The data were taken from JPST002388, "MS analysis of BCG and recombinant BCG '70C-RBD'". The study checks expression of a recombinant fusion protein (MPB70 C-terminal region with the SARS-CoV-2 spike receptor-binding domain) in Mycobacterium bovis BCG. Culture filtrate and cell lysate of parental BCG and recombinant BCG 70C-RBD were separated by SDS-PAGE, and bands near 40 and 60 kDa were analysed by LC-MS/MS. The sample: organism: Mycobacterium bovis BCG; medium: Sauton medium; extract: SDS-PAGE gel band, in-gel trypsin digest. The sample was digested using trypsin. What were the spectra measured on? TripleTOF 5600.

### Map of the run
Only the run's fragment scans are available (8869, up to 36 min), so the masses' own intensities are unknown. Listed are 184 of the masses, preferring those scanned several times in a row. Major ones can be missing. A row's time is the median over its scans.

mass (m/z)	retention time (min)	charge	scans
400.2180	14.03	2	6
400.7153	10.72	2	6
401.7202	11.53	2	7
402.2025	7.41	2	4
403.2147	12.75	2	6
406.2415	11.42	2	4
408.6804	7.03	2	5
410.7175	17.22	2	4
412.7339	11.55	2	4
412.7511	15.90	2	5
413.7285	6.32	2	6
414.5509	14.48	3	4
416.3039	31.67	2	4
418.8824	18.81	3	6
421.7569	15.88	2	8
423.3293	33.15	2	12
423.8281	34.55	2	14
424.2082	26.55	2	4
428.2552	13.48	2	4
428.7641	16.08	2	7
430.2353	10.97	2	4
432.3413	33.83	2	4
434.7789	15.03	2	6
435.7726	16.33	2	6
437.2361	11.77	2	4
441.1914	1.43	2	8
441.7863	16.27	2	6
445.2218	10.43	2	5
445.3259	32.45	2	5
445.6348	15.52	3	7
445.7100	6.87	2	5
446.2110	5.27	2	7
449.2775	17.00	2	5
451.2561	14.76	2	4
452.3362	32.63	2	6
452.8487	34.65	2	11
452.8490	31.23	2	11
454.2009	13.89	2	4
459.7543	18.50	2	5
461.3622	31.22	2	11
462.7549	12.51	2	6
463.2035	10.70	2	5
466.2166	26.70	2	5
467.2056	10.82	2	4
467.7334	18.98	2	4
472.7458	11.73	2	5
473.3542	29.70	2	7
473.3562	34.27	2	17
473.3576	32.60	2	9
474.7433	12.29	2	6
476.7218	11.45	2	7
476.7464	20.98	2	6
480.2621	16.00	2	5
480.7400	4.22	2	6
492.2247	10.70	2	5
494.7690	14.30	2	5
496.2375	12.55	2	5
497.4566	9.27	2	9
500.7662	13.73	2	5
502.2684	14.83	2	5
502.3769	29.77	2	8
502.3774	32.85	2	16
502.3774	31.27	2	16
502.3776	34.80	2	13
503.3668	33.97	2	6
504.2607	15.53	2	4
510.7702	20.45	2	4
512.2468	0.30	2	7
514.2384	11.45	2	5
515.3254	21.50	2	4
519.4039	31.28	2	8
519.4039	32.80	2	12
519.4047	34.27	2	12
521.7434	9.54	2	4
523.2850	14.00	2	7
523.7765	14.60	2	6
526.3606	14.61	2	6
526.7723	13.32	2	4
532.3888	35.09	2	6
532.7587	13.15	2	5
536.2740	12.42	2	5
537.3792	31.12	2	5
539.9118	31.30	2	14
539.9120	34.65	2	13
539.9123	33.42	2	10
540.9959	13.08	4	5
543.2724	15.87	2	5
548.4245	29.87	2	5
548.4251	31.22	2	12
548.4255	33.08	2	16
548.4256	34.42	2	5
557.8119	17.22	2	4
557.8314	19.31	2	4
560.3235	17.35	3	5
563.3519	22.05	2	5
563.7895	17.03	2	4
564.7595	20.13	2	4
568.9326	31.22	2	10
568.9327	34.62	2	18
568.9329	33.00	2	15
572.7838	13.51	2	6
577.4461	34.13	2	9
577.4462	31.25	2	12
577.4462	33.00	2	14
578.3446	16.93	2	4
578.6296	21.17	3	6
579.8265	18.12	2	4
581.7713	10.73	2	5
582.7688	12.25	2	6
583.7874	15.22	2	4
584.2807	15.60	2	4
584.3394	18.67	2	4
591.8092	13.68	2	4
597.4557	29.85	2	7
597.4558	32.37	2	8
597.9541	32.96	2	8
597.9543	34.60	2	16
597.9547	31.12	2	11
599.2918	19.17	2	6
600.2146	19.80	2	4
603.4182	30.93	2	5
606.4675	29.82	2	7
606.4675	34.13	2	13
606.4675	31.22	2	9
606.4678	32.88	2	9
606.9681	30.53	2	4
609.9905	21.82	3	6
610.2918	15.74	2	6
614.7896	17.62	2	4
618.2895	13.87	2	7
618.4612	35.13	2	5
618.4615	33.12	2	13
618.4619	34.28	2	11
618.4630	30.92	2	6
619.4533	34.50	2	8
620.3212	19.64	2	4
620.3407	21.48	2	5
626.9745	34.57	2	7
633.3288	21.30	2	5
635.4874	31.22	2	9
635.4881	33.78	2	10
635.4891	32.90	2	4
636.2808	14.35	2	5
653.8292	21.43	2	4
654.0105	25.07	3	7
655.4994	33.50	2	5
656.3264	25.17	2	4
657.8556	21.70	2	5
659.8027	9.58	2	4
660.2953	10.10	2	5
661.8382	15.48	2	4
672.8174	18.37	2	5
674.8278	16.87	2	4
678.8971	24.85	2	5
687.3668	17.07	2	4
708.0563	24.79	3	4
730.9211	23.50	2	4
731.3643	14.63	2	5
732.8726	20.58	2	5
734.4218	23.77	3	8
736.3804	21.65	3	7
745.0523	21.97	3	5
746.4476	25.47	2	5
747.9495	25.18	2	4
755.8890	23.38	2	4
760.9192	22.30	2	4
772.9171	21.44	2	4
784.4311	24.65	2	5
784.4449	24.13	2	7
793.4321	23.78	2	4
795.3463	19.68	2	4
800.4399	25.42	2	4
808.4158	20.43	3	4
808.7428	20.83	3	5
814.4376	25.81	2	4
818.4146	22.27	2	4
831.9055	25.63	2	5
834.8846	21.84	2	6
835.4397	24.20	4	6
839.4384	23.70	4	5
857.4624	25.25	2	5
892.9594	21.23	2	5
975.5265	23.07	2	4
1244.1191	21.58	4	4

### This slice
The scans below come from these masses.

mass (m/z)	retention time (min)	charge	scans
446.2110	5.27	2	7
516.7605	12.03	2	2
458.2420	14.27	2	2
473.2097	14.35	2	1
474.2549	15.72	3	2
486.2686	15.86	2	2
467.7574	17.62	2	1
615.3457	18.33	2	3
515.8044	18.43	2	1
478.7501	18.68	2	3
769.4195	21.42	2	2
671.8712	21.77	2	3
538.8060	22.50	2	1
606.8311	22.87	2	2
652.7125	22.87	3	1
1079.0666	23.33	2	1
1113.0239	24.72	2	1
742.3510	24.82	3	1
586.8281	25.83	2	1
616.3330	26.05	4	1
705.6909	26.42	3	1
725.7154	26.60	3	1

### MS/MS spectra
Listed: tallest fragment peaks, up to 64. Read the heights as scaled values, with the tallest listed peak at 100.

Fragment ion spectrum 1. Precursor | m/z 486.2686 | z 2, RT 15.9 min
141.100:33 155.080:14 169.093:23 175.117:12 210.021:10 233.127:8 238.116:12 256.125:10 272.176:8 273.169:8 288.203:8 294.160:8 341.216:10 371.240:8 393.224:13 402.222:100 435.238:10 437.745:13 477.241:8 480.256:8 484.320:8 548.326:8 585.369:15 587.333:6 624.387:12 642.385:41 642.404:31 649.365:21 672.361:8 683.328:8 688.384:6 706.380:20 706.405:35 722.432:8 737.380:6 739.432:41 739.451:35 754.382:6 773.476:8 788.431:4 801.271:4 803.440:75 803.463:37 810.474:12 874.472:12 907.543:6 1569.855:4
Annotation:
| m/z | ion |
|---|---|
| 175.117 | y1 +R |
| 288.203 | y2 +L |
| 435.238 | y3 +M[+15.9949] |
| 548.326 | y4 +I |
| 649.365 | y5 +T |
| 706.380 | y6 +G |
| 803.440 | y7 +P |
| 402.222 | y7^2 |
| 874.472 | y8 +A |
| 437.745 | y8^2 |
| 169.093 | b2 +PA |
| 371.240 | y3-CH4SO |
| 484.320 | y4-CH4SO |
| 585.369 | y5-CH4SO |
| 642.385 | y6-CH4SO |
| 688.384 | y6-H2O |
| 393.224 | y7-H2O^2 |
| 810.474 | y8-CH4SO |
| 141.100 | a2 |
| 155.080 | PG internal |
Leading candidate: PAPGTIM[+15.9949]LR [firm]

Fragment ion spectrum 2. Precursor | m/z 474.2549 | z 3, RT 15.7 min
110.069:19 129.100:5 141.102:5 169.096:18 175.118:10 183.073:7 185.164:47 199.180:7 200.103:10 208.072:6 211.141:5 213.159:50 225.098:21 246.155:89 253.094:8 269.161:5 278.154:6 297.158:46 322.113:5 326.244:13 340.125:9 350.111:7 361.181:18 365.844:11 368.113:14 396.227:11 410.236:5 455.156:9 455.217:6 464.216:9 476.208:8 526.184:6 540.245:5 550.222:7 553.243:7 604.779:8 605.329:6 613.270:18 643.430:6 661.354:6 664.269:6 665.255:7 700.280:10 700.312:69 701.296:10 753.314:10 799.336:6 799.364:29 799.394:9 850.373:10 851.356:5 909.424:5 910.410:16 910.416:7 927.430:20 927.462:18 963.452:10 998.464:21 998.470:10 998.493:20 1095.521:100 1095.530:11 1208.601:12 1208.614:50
Annotation:
| m/z | ion |
|---|---|
| 175.118 | y1 +R |
| 246.155 | y2 +A |
| 361.181 | y3 +D |
| 476.208 | y4 +D |
| 613.270 | y5 +H |
| 700.312 | y6 +S |
| 799.364 | y7 +V |
| 927.430 | y8 +Q |
| 464.216 | y8^2 |
| 998.464 | y9 +A |
| 1095.521 | y10 +P |
| 365.844 | y10^3 |
| 1208.601 | y11 +L |
| 661.354 | y12^2 +L |
| 213.159 | b2 +VL |
| 326.244 | b3 +L |
| 909.424 | y8-H2O |
| 910.410 | y8-NH3 |
| 455.217 | y8-H2O^2 |
| 185.164 | a2 |
| 141.102 | PA-CO internal |
| 169.096 | PA internal |
| 200.103 | AQ internal |
| 225.098 | SH internal |
| 253.094 | HD internal |
| 297.158 | PAQ internal |
| 322.113 | SHD-H2O internal |
| 340.125 | SHD internal |
| 396.227 | PAQV internal |
| 410.236 | LPAQ internal |
| 110.069 | immonium H |
Leading candidate: VLLPAQVSHDDAR [firm]

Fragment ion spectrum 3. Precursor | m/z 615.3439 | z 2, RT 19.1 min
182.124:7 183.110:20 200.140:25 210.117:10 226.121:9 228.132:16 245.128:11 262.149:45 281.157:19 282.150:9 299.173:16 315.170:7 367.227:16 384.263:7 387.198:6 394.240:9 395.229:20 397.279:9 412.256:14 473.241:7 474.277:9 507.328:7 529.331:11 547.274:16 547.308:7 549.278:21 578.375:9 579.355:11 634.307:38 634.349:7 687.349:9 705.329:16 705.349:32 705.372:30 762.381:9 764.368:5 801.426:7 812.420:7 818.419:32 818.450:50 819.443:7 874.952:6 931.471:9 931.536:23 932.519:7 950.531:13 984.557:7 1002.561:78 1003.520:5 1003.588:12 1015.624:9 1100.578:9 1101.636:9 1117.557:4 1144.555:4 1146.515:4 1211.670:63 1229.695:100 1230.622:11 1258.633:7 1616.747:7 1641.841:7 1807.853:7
Annotation:
| m/z | ion |
|---|---|
| 262.149 | y2 +SR |
| 547.274 | y5 +GLD |
| 634.307 | y6 +S |
| 705.349 | y7 +A |
| 818.450 | y8 +L |
| 931.536 | y9 +I |
| 1002.561 | y10 +A |
| 1101.636 | y11 +V |
| 228.132 | b2 +QV |
| 299.173 | b3 +A |
| 412.256 | b4 +I |
| 245.128 | y2-NH3 |
| 473.241 | y4-NH3 |
| 687.349 | y7-H2O |
| 801.426 | y8-NH3 |
| 984.557 | y10-H2O |
| 281.157 | b3-H2O |
| 282.150 | b3-NH3 |
| 394.240 | b4-H2O |
| 395.229 | b4-NH3 |
| 507.328 | b5-H2O |
| 578.375 | b6-H2O |
| 579.355 | b6-NH3 |
| 950.531 | b10-H2O |
| 200.140 | a2 |
| 384.263 | a4 |
| 397.279 | VAIL internal |
Leading candidate: QVAILASGLDSR [firm]

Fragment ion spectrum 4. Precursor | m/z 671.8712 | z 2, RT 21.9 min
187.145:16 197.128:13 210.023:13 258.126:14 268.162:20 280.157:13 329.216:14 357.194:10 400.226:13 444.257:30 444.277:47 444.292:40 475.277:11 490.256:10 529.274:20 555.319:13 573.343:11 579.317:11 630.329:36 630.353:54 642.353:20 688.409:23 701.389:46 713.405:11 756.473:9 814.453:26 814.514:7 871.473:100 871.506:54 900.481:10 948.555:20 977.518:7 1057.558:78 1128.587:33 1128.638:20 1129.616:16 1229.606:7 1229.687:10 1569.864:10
Annotation:
| m/z | ion |
|---|---|
| 444.277 | y4 |
| 630.353 | y6 +GE |
| 701.389 | y7 +A |
| 814.453 | y8 +L |
| 871.473 | y9 +G |
| 1057.558 | y10 +W |
| 1128.587 | y11 +A |
| 529.274 | b5 |
| 642.353 | b6 +L |
| 713.405 | b7 +A |
| 329.216 | y3-H2O |
| 555.319 | y5-H2O |
| 197.128 | b2-H2O |
| 268.162 | b3-H2O |
| 187.145 | a2 |
Leading candidate: ITAWGLAGEPSLK [firm]

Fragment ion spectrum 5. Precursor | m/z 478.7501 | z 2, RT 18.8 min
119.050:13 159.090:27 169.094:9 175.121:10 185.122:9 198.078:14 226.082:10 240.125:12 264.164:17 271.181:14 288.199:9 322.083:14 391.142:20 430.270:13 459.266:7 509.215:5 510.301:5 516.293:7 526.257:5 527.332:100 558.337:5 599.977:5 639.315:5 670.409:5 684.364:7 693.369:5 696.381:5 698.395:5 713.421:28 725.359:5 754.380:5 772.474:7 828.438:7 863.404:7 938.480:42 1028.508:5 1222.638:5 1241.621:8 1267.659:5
Annotation:
| m/z | ion |
|---|---|
| 175.121 | y1 +R |
| 288.199 | y2 +L |
| 430.270 | y4 +AA |
| 527.332 | y5 +P |
| 264.164 | y5^2 |
| 713.421 | y6 +W |
| 828.438 | y7 +D |
| 271.181 | y2-NH3 |
| 510.301 | y5-NH3 |
| 696.381 | y6-NH3 |
| 226.082 | b2-H2O |
| 509.215 | b4-H2O |
| 159.090 | immonium W |
Leading candidate: QDWPAALR [firm]

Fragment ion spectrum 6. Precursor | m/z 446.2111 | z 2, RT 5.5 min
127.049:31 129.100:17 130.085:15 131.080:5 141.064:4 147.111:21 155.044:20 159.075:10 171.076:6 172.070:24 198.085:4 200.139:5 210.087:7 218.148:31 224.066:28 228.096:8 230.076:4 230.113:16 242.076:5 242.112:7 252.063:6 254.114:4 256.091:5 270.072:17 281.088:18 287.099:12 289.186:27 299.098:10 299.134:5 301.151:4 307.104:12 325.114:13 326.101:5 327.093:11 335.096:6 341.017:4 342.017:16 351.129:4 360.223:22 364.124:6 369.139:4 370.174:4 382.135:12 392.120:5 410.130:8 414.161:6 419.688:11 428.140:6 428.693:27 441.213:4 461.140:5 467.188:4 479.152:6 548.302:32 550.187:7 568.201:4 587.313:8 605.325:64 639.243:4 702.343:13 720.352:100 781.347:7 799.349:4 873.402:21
Annotation:
| m/z | ion |
|---|---|
| 147.111 | y1 +K |
| 218.148 | y2 +A |
| 289.186 | y3 +A |
| 360.223 | y4 +A |
| 548.302 | y6 +TS |
| 605.325 | y7 +G |
| 720.352 | y8 +D |
| 172.070 | b2 +GN |
| 287.099 | b3 +D |
| 129.100 | y1-H2O |
| 130.085 | y1-NH3 |
| 200.139 | y2-H2O |
| 587.313 | y7-H2O |
| 702.343 | y8-H2O |
| 155.044 | b2-NH3 |
| 270.072 | b3-NH3 |
| 327.093 | b4-NH3 |
| 428.140 | b5-NH3 |
| 131.080 | GT-CO internal |
| 141.064 | GT-H2O internal |
| 159.075 | GT internal |
| 230.076 | ND internal |
| 230.113 | SAA internal |
| 301.151 | SAAA internal |
Leading candidate: GNDGTSAAAK [firm]

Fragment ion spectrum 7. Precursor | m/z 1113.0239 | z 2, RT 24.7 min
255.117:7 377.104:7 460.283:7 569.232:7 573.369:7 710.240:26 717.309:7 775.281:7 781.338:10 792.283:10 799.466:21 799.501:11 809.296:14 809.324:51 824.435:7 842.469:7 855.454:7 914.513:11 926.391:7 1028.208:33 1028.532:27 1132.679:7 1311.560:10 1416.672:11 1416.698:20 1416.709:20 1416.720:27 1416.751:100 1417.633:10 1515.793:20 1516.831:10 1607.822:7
Annotation:
| m/z | ion |
|---|---|
| 460.283 | y4 |
| 573.369 | y5 +I |
| 799.466 | y7 +PE |
| 1416.751 | y12 |
| 1515.793 | y13 +V |
| 710.240 | b6 |
| 809.324 | b7 +V |
| 1311.560 | b11 |
| 792.283 | b7-NH3 |
Leading candidate: NM[+15.9949]DEGFVPELYDPEILTAR [good]

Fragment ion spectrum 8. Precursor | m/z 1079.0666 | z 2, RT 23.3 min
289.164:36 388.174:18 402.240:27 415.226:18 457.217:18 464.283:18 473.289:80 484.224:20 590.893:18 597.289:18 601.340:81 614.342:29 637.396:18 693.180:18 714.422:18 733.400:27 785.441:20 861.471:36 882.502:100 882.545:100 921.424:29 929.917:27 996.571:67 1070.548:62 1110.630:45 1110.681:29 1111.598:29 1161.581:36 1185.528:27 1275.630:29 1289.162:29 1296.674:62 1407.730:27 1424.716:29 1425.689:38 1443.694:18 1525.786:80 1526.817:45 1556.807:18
Annotation:
| m/z | ion |
|---|---|
| 289.164 | y2 +NR |
| 402.240 | y3 +L |
| 473.289 | y4 +A |
| 601.340 | y5 +Q |
| 714.422 | y6 +I |
| 882.502 | y8 +PA |
| 996.571 | y9 +N |
| 1296.674 | y11 +WN |
| 1424.716 | y12 +Q |
| 1525.786 | y13 +T |
| 733.400 | b7 |
| 1161.581 | b10 +QWN |
| 1275.630 | b11 +N |
| 1443.694 | b13 +PA |
| 1556.807 | b14 +I |
| 1407.730 | y12-NH3 |
| 614.342 | b6-H2O |
| 1425.689 | b13-H2O |
| 1070.548 | prec-NH3^2 |
Leading candidate: IFNGSITQWNNPAIQALNR [firm]

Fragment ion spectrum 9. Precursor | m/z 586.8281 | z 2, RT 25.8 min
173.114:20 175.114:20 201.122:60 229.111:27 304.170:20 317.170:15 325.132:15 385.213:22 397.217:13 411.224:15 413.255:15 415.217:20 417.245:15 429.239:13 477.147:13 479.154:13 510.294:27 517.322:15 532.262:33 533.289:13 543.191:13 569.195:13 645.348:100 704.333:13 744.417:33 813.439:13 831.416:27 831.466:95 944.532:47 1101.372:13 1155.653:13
Annotation:
| m/z | ion |
|---|---|
| 417.245 | y3 +IER |
| 532.262 | y4 +D |
| 645.348 | y5 +L |
| 744.417 | y6 +V |
| 831.466 | y7 +S |
| 944.532 | y8 +L |
| 429.239 | b4 |
| 813.439 | y7-H2O |
| 411.224 | b4-H2O |
| 510.294 | b5-H2O |
| 201.122 | a2 |
| 415.217 | SVLD internal |
Leading candidate: DLLSVLDIER [firm]

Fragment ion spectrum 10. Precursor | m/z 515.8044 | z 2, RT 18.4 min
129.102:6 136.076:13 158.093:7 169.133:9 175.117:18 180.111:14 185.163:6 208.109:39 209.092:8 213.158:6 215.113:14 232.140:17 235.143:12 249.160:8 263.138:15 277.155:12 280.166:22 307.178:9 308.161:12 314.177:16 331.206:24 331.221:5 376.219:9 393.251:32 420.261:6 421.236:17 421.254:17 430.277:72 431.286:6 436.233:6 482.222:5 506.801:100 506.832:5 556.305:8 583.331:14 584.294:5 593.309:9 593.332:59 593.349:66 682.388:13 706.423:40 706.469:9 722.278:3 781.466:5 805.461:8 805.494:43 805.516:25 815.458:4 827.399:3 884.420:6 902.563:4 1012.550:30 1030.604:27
Annotation:
| m/z | ion |
|---|---|
| 175.117 | y1 +R |
| 232.140 | y2 +G |
| 331.206 | y3 +V |
| 430.277 | y4 +V |
| 593.349 | y5 +Y |
| 706.423 | y6 +L |
| 805.494 | y7 +V |
| 902.563 | y8 +P |
| 158.093 | y1-NH3 |
| 215.113 | y2-NH3 |
| 314.177 | y3-NH3 |
| 208.109 | b2-H2O |
| 209.092 | b2-NH3 |
| 307.178 | b3-H2O |
| 308.161 | b3-NH3 |
| 420.261 | b4-H2O |
| 421.236 | b4-NH3 |
| 583.331 | b5-H2O |
| 682.388 | b6-H2O |
| 781.466 | b7-H2O |
| 506.801 | prec-H2O^2 |
| 1030.604 | prec |
| 185.163 | VL-CO internal |
| 213.158 | VL internal |
| 235.143 | YV-CO internal |
| 249.160 | LY-CO internal |
| 263.138 | YV internal |
| 277.155 | LY internal |
| 136.076 | immonium Y |
Leading candidate: QPVLYVVGR [firm]

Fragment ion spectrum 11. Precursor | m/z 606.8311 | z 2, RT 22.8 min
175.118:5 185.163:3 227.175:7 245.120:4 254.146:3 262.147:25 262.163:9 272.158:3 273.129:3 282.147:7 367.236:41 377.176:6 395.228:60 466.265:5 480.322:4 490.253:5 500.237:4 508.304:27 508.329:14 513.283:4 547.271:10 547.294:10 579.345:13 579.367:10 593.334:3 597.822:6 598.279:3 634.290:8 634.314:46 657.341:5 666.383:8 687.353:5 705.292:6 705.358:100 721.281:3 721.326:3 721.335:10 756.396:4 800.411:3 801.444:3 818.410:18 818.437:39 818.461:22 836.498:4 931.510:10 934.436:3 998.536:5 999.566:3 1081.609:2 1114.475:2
Against scan 3, this peptide measures about 17.03 Da lighter. The peaks in common include that scan's y2, y6, y7 and y8. Shifted by that mass: that scan's b3 to 282.147, b4 to 395.228.
Annotation:
| m/z | ion |
|---|---|
| 175.118 | y1 +R |
| 262.147 | y2 +S |
| 377.176 | y3 +D |
| 490.253 | y4 +L |
| 547.294 | y5 +G |
| 634.314 | y6 +S |
| 705.358 | y7 +A |
| 818.437 | y8 +L |
| 931.510 | y9 +I |
| 466.265 | y9^2 |
| 282.147 | b3 +[-17.0265]-QVA |
| 395.228 | b4 +I |
| 508.304 | b5 +L |
| 579.345 | b6 +A |
| 666.383 | b7 +S |
| 836.498 | b9 +GL |
| 245.120 | y2-NH3 |
| 687.353 | y7-H2O |
| 800.411 | y8-H2O |
| 818.461 | b9-H2O |
| 254.146 | a3 |
| 367.236 | a4 |
| 597.822 | prec-H2O^2 |
| 227.175 | IL internal |
| 272.158 | LAS internal |
Leading candidate: [-17.0265]-QVAILASGLDSR [firm]

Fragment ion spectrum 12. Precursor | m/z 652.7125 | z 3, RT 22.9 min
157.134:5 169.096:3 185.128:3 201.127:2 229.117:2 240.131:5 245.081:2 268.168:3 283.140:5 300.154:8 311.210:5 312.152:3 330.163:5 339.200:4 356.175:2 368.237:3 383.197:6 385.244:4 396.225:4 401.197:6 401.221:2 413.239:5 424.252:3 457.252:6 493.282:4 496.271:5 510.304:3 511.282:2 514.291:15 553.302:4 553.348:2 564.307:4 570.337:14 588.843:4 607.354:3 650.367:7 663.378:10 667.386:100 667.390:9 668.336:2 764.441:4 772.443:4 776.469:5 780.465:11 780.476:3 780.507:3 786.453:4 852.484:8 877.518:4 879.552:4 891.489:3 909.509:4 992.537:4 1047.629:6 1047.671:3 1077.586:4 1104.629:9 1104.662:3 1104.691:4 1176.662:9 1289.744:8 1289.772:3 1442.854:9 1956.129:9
Annotation:
| m/z | ion |
|---|---|
| 570.337 | y5 |
| 667.390 | y6 +P |
| 780.476 | y7 +I |
| 879.552 | y8 +V |
| 1047.629 | y10 +PA |
| 1104.662 | y11 +G |
| 1442.854 | y15 |
| 772.443 | y16^2 +T |
| 185.128 | b2 +AI |
| 300.154 | b3 +D |
| 413.239 | b4 +L |
| 514.291 | b5 +T |
| 852.484 | b9 |
| 909.509 | b10 +G |
| 1077.586 | b12 +PA |
| 1176.662 | b13 +V |
| 1289.744 | b14 +I |
| 553.302 | y5-NH3 |
| 650.367 | y6-NH3 |
| 877.518 | y18-H2O^2 |
| 496.271 | b5-H2O |
| 891.489 | b10-H2O |
| 157.134 | a2 |
| 385.244 | a4 |
| 1956.129 | prec |
| 268.168 | PAV internal |
| 283.140 | PAN internal |
| 339.200 | PAAV internal |
| 396.225 | PANL internal |
Leading candidate: AIDLTPAAVGPAVIPPANLR [firm]

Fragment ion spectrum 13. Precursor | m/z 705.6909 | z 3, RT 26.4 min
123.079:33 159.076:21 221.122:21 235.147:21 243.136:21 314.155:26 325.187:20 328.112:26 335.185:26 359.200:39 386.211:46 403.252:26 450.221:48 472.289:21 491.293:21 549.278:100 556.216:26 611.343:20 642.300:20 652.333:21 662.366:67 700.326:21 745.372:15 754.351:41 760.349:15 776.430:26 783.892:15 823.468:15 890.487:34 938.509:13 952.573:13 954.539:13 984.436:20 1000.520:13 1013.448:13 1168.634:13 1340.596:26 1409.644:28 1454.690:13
Annotation:
| m/z | ion |
|---|---|
| 450.221 | y4 |
| 549.278 | y5 +V |
| 662.366 | y6 +I |
| 890.487 | y8 +DL |
| 754.351 | b7 |
| 984.436 | b9 +ET |
| 1340.596 | b12 +LQD |
| 386.211 | y4-CH4SO |
| 1000.520 | y9-H2O |
| 328.112 | DPD internal |
Leading candidate: VVDPDDIETLQDLIVGAM[+15.9949]R [good]

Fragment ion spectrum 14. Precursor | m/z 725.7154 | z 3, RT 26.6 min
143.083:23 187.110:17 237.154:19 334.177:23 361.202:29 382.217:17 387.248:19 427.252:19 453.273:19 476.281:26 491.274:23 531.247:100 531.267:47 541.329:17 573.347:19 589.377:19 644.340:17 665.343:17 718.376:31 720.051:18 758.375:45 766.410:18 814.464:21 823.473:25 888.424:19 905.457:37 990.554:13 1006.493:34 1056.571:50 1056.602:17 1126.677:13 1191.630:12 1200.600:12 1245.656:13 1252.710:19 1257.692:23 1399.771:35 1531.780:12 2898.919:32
Annotation:
| m/z | ion |
|---|---|
| 531.247 | y5 |
| 644.340 | y6 +I |
| 758.375 | y7 +N |
| 905.457 | y8 +F |
| 1006.493 | y9 +T |
| 334.177 | b3 +LGY |
| 718.376 | b7 |
| 1056.571 | b11 |
| 888.424 | y8-NH3 |
| 1252.710 | b13-H2O |
| 1399.771 | b14-H2O |
| 720.051 | prec-NH3^3 |
| 143.083 | AA internal |
Leading candidate: LGYGLVDPVAALTFNIPSGDR [good]

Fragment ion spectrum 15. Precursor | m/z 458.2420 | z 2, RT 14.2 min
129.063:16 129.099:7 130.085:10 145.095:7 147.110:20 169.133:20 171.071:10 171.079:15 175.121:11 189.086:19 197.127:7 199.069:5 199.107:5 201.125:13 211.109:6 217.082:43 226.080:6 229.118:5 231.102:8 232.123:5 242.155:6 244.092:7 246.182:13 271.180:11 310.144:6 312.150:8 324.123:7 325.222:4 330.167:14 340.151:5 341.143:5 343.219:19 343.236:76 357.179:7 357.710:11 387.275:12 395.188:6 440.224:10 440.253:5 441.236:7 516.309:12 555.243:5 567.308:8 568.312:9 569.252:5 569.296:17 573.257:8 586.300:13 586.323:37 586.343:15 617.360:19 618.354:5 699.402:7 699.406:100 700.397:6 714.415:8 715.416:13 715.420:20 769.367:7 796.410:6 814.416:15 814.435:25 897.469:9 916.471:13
Annotation:
| m/z | ion |
|---|---|
| 246.182 | y2 +VK |
| 343.236 | y3 +P |
| 586.323 | y5 +QD |
| 699.402 | y6 +L |
| 814.435 | y7 +D |
| 217.082 | b2 +TD |
| 330.167 | b3 +L |
| 573.257 | b5 +QD |
| 769.367 | b7 +PV |
| 130.085 | y1-NH3 |
| 440.253 | y4-H2O |
| 441.236 | y4-NH3 |
| 568.312 | y5-H2O |
| 569.296 | y5-NH3 |
| 199.069 | b2-H2O |
| 555.243 | b5-H2O |
| 189.086 | a2 |
| 357.179 | DLQ internal |
Leading candidate: TDLQDPVK [firm]

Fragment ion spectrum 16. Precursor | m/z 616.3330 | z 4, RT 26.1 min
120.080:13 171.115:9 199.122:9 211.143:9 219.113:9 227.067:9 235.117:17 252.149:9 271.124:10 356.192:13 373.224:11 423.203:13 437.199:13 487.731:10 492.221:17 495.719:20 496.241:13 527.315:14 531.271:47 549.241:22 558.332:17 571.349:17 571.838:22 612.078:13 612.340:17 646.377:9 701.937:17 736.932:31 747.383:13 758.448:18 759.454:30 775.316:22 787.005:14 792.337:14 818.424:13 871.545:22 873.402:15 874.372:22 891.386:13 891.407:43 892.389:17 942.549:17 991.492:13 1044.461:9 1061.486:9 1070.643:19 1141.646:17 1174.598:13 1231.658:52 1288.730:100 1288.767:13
Annotation:
| m/z | ion |
|---|---|
| 373.224 | y3 +PTR |
| 558.332 | y5 +GK |
| 758.448 | y7 +LS |
| 871.545 | y8 +L |
| 1070.643 | y10 +QA |
| 571.349 | y11^2 +A |
| 1288.730 | y12 +F |
| 736.932 | y14^2 +AI |
| 792.337 | b8 |
| 891.386 | b9 +V |
| 1061.486 | b11 +VA |
| 1174.598 | b12 +I |
| 356.192 | y3-NH3 |
| 527.315 | y10-NH3^2 |
| 227.067 | b2-NH3 |
| 775.316 | b8-NH3 |
| 873.402 | b9-H2O |
| 874.372 | b9-NH3 |
| 437.199 | b9-H2O^2 |
| 1044.461 | b11-NH3 |
| 612.078 | prec-NH3^4 |
| 171.115 | VA internal |
| 219.113 | FA internal |
| 492.221 | PHGEA internal |
| 549.241 | PHGEAG internal |
| 120.080 | immonium F |
Leading candidate: QDPHGEAGVVAIFAQALLSGKPTR [good]

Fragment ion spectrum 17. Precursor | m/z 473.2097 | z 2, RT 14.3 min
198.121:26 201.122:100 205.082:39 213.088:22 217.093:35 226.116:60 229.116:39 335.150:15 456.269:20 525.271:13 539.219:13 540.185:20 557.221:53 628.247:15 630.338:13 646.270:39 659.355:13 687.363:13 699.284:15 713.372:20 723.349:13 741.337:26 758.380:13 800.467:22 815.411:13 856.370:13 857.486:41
Annotation:
| m/z | ion |
|---|---|
| 205.082 | y2 +DA |
| 646.270 | y6 |
| 229.116 | b2 +DL |
| 525.271 | b5 +APQ |
| 741.337 | b7 +SE |
| 856.370 | b8 +D |
| 628.247 | y6-H2O |
| 699.284 | y7-H2O |
| 201.122 | a2 |
| 557.221 | PQSED internal |
Leading candidate: DLAPQSEDA [firm]

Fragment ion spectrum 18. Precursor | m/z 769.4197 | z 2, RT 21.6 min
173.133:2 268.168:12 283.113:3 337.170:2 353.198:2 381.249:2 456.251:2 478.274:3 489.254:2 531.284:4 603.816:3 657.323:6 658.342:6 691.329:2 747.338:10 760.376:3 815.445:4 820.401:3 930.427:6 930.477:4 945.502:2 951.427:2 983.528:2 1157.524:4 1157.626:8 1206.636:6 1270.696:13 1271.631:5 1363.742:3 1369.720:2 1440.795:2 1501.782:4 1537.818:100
Annotation:
| m/z | ion |
|---|---|
| 531.284 | y4 |
| 815.445 | y7 +NGI |
| 930.477 | y8 +D |
| 1270.696 | y11 +LNL |
| 1369.720 | y12 +V |
| 1440.795 | y13 +A |
| 268.168 | b3 +PAV |
| 381.249 | b4 +L |
| 1363.742 | b13 |
| 478.274 | b5-NH3 |
| 456.251 | LNLD internal |
Leading candidate: PAVLNLDNGIQIDR [firm]

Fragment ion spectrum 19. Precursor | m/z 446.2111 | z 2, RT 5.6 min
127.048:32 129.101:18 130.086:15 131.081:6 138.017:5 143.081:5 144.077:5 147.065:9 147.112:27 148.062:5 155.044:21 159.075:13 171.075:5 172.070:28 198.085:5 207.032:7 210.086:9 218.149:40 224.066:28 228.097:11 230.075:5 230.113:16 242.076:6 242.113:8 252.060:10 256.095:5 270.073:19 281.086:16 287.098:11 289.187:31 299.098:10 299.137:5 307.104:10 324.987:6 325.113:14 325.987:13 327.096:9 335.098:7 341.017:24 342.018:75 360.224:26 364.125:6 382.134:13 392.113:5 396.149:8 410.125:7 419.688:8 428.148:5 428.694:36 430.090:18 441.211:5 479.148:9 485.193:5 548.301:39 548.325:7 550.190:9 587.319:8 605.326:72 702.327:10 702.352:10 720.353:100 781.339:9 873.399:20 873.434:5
Same precursor as scan 6 and at about the same time. Shared peaks include that scan's b3, y1, y2, y3, y4, y6, y7 and y8.
Annotation:
| m/z | ion |
|---|---|
| 147.112 | y1 +K |
| 218.149 | y2 +A |
| 289.187 | y3 +A |
| 360.224 | y4 +A |
| 548.301 | y6 +TS |
| 605.326 | y7 +G |
| 720.353 | y8 +D |
| 172.070 | b2 +GN |
| 287.098 | b3 +D |
| 129.101 | y1-H2O |
| 130.086 | y1-NH3 |
| 587.319 | y7-H2O |
| 702.352 | y8-H2O |
| 155.044 | b2-NH3 |
| 270.073 | b3-NH3 |
| 327.096 | b4-NH3 |
| 428.148 | b5-NH3 |
| 144.077 | a2 |
| 131.081 | GT-CO internal |
| 143.081 | AA internal |
| 159.075 | GT internal |
| 230.075 | ND internal |
| 230.113 | SAA internal |
Leading candidate: GNDGTSAAAK [firm]

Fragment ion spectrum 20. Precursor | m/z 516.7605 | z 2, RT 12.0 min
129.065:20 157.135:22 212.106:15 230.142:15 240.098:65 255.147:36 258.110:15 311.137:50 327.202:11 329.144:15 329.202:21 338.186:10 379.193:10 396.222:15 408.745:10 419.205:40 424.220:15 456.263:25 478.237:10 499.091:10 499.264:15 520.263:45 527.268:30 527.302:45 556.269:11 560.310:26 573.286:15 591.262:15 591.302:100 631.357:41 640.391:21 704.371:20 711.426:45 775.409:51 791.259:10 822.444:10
Annotation:
| m/z | ion |
|---|---|
| 419.205 | y3 +M[+15.9949]PR |
| 704.371 | y6 +IAT |
| 775.409 | y7 +A |
| 258.110 | b2 +EQ |
| 329.144 | b3 +A |
| 255.147 | y2-NH3 |
| 573.286 | y5-H2O |
| 240.098 | b2-H2O |
| 311.137 | b3-H2O |
| 424.220 | b4-H2O |
Leading candidate: EQAIATM[+15.9949]PR [firm]

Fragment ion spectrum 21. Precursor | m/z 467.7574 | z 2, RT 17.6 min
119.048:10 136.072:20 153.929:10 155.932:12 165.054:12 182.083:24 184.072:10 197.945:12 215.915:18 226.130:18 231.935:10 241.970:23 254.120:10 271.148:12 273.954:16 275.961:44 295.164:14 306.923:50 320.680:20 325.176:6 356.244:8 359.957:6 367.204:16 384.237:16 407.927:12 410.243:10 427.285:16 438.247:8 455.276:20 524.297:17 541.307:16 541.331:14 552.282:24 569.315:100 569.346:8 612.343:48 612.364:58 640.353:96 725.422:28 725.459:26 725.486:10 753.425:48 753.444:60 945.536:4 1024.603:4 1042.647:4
Annotation:
| m/z | ion |
|---|---|
| 182.083 | y1 +Y |
| 295.164 | y2 +L |
| 271.148 | b2 +RN |
| 384.237 | b3 +L |
| 455.276 | b4 +A |
| 569.315 | b5 +N |
| 640.353 | b6 +A |
| 320.680 | b6^2 |
| 753.444 | b7 +L |
| 254.120 | b2-NH3 |
| 367.204 | b3-NH3 |
| 438.247 | b4-NH3 |
| 552.282 | b5-NH3 |
| 356.244 | a3 |
Leading candidate: RNLANALY [firm]

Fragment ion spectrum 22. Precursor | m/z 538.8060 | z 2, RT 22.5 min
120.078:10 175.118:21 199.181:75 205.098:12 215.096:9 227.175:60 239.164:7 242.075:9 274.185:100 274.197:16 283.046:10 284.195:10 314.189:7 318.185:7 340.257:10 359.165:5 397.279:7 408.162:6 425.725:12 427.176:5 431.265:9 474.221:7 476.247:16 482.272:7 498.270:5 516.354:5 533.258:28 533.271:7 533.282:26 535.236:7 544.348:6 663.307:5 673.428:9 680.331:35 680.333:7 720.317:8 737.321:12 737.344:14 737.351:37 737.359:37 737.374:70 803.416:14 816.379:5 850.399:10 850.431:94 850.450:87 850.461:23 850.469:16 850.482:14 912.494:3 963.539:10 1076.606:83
Annotation:
| m/z | ion |
|---|---|
| 175.118 | y1 +R |
| 274.185 | y2 +V |
| 476.247 | y4 +SD |
| 533.271 | y5 +G |
| 680.333 | y6 +F |
| 737.359 | y7 +G |
| 850.450 | y8 +L |
| 425.725 | y8^2 |
| 963.539 | y9 +L |
| 482.272 | y9^2 |
| 227.175 | b2 +LL |
| 340.257 | b3 +L |
| 397.279 | b4 +G |
| 544.348 | b5 +F |
| 803.416 | b8 +GSD |
| 663.307 | y6-NH3 |
| 199.181 | a2 |
| 516.354 | a5 |
| 1076.606 | prec |
| 205.098 | GF internal |
| 284.195 | LLG internal |
| 431.265 | LLGF internal |
| 120.078 | immonium F |
Leading candidate: LLLGFGSDVR [firm]

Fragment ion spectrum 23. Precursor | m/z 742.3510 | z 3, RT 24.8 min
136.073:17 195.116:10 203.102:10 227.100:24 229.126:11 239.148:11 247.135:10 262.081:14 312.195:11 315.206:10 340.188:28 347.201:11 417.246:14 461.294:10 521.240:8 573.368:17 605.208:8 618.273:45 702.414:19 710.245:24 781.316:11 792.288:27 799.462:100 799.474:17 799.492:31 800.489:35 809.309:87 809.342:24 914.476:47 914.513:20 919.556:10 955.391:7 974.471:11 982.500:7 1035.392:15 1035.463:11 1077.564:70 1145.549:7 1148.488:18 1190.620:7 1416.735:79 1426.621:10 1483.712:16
Same neutral mass as scan 7, at another charge and at about the same time. Shared peaks include that scan's b6, b7, y5, y7 and y12.
Annotation:
| m/z | ion |
|---|---|
| 347.201 | y3 +TAR |
| 573.368 | y5 +IL |
| 702.414 | y6 +E |
| 799.462 | y7 +P |
| 914.476 | y8 +D |
| 1077.564 | y9 +Y |
| 1190.620 | y10 +L |
| 1416.735 | y12 +PE |
| 982.500 | y17^2 |
| 262.081 | b2 +NM[+15.9949] |
| 710.245 | b6 |
| 809.309 | b7 +V |
| 1035.392 | b9 +PE |
| 1148.488 | b10 +L |
| 229.126 | y2-NH3 |
| 792.288 | b7-NH3 |
| 781.316 | a7 |
| 227.100 | PE internal |
| 340.188 | PEL internal |
| 618.273 | PELYD internal |
| 136.073 | immonium Y |
Leading candidate: NM[+15.9949]DEGFVPELYDPEILTAR [firm]

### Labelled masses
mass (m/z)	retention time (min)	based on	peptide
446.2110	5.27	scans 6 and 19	GNDGTSAAAK
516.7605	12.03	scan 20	EQAIATM[+15.9949]PR
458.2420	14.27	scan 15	TDLQDPVK
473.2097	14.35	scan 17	DLAPQSEDA
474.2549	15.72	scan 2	VLLPAQVSHDDAR
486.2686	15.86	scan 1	PAPGTIM[+15.9949]LR
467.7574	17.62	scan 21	RNLANALY
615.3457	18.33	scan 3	QVAILASGLDSR
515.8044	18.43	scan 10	QPVLYVVGR
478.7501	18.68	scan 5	QDWPAALR
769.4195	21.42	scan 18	PAVLNLDNGIQIDR
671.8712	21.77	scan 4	ITAWGLAGEPSLK
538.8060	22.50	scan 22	LLLGFGSDVR
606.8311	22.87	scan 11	[-17.0265]-QVAILASGLDSR
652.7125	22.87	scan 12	AIDLTPAAVGPAVIPPANLR
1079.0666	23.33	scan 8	IFNGSITQWNNPAIQALNR
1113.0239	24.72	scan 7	NM[+15.9949]DEGFVPELYDPEILTAR
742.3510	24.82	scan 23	NM[+15.9949]DEGFVPELYDPEILTAR
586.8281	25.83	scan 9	DLLSVLDIER
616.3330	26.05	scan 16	QDPHGEAGVVAIFAQALLSGKPTR
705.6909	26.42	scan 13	VVDPDDIETLQDLIVGAM[+15.9949]R
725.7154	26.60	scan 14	LGYGLVDPVAALTFNIPSGDR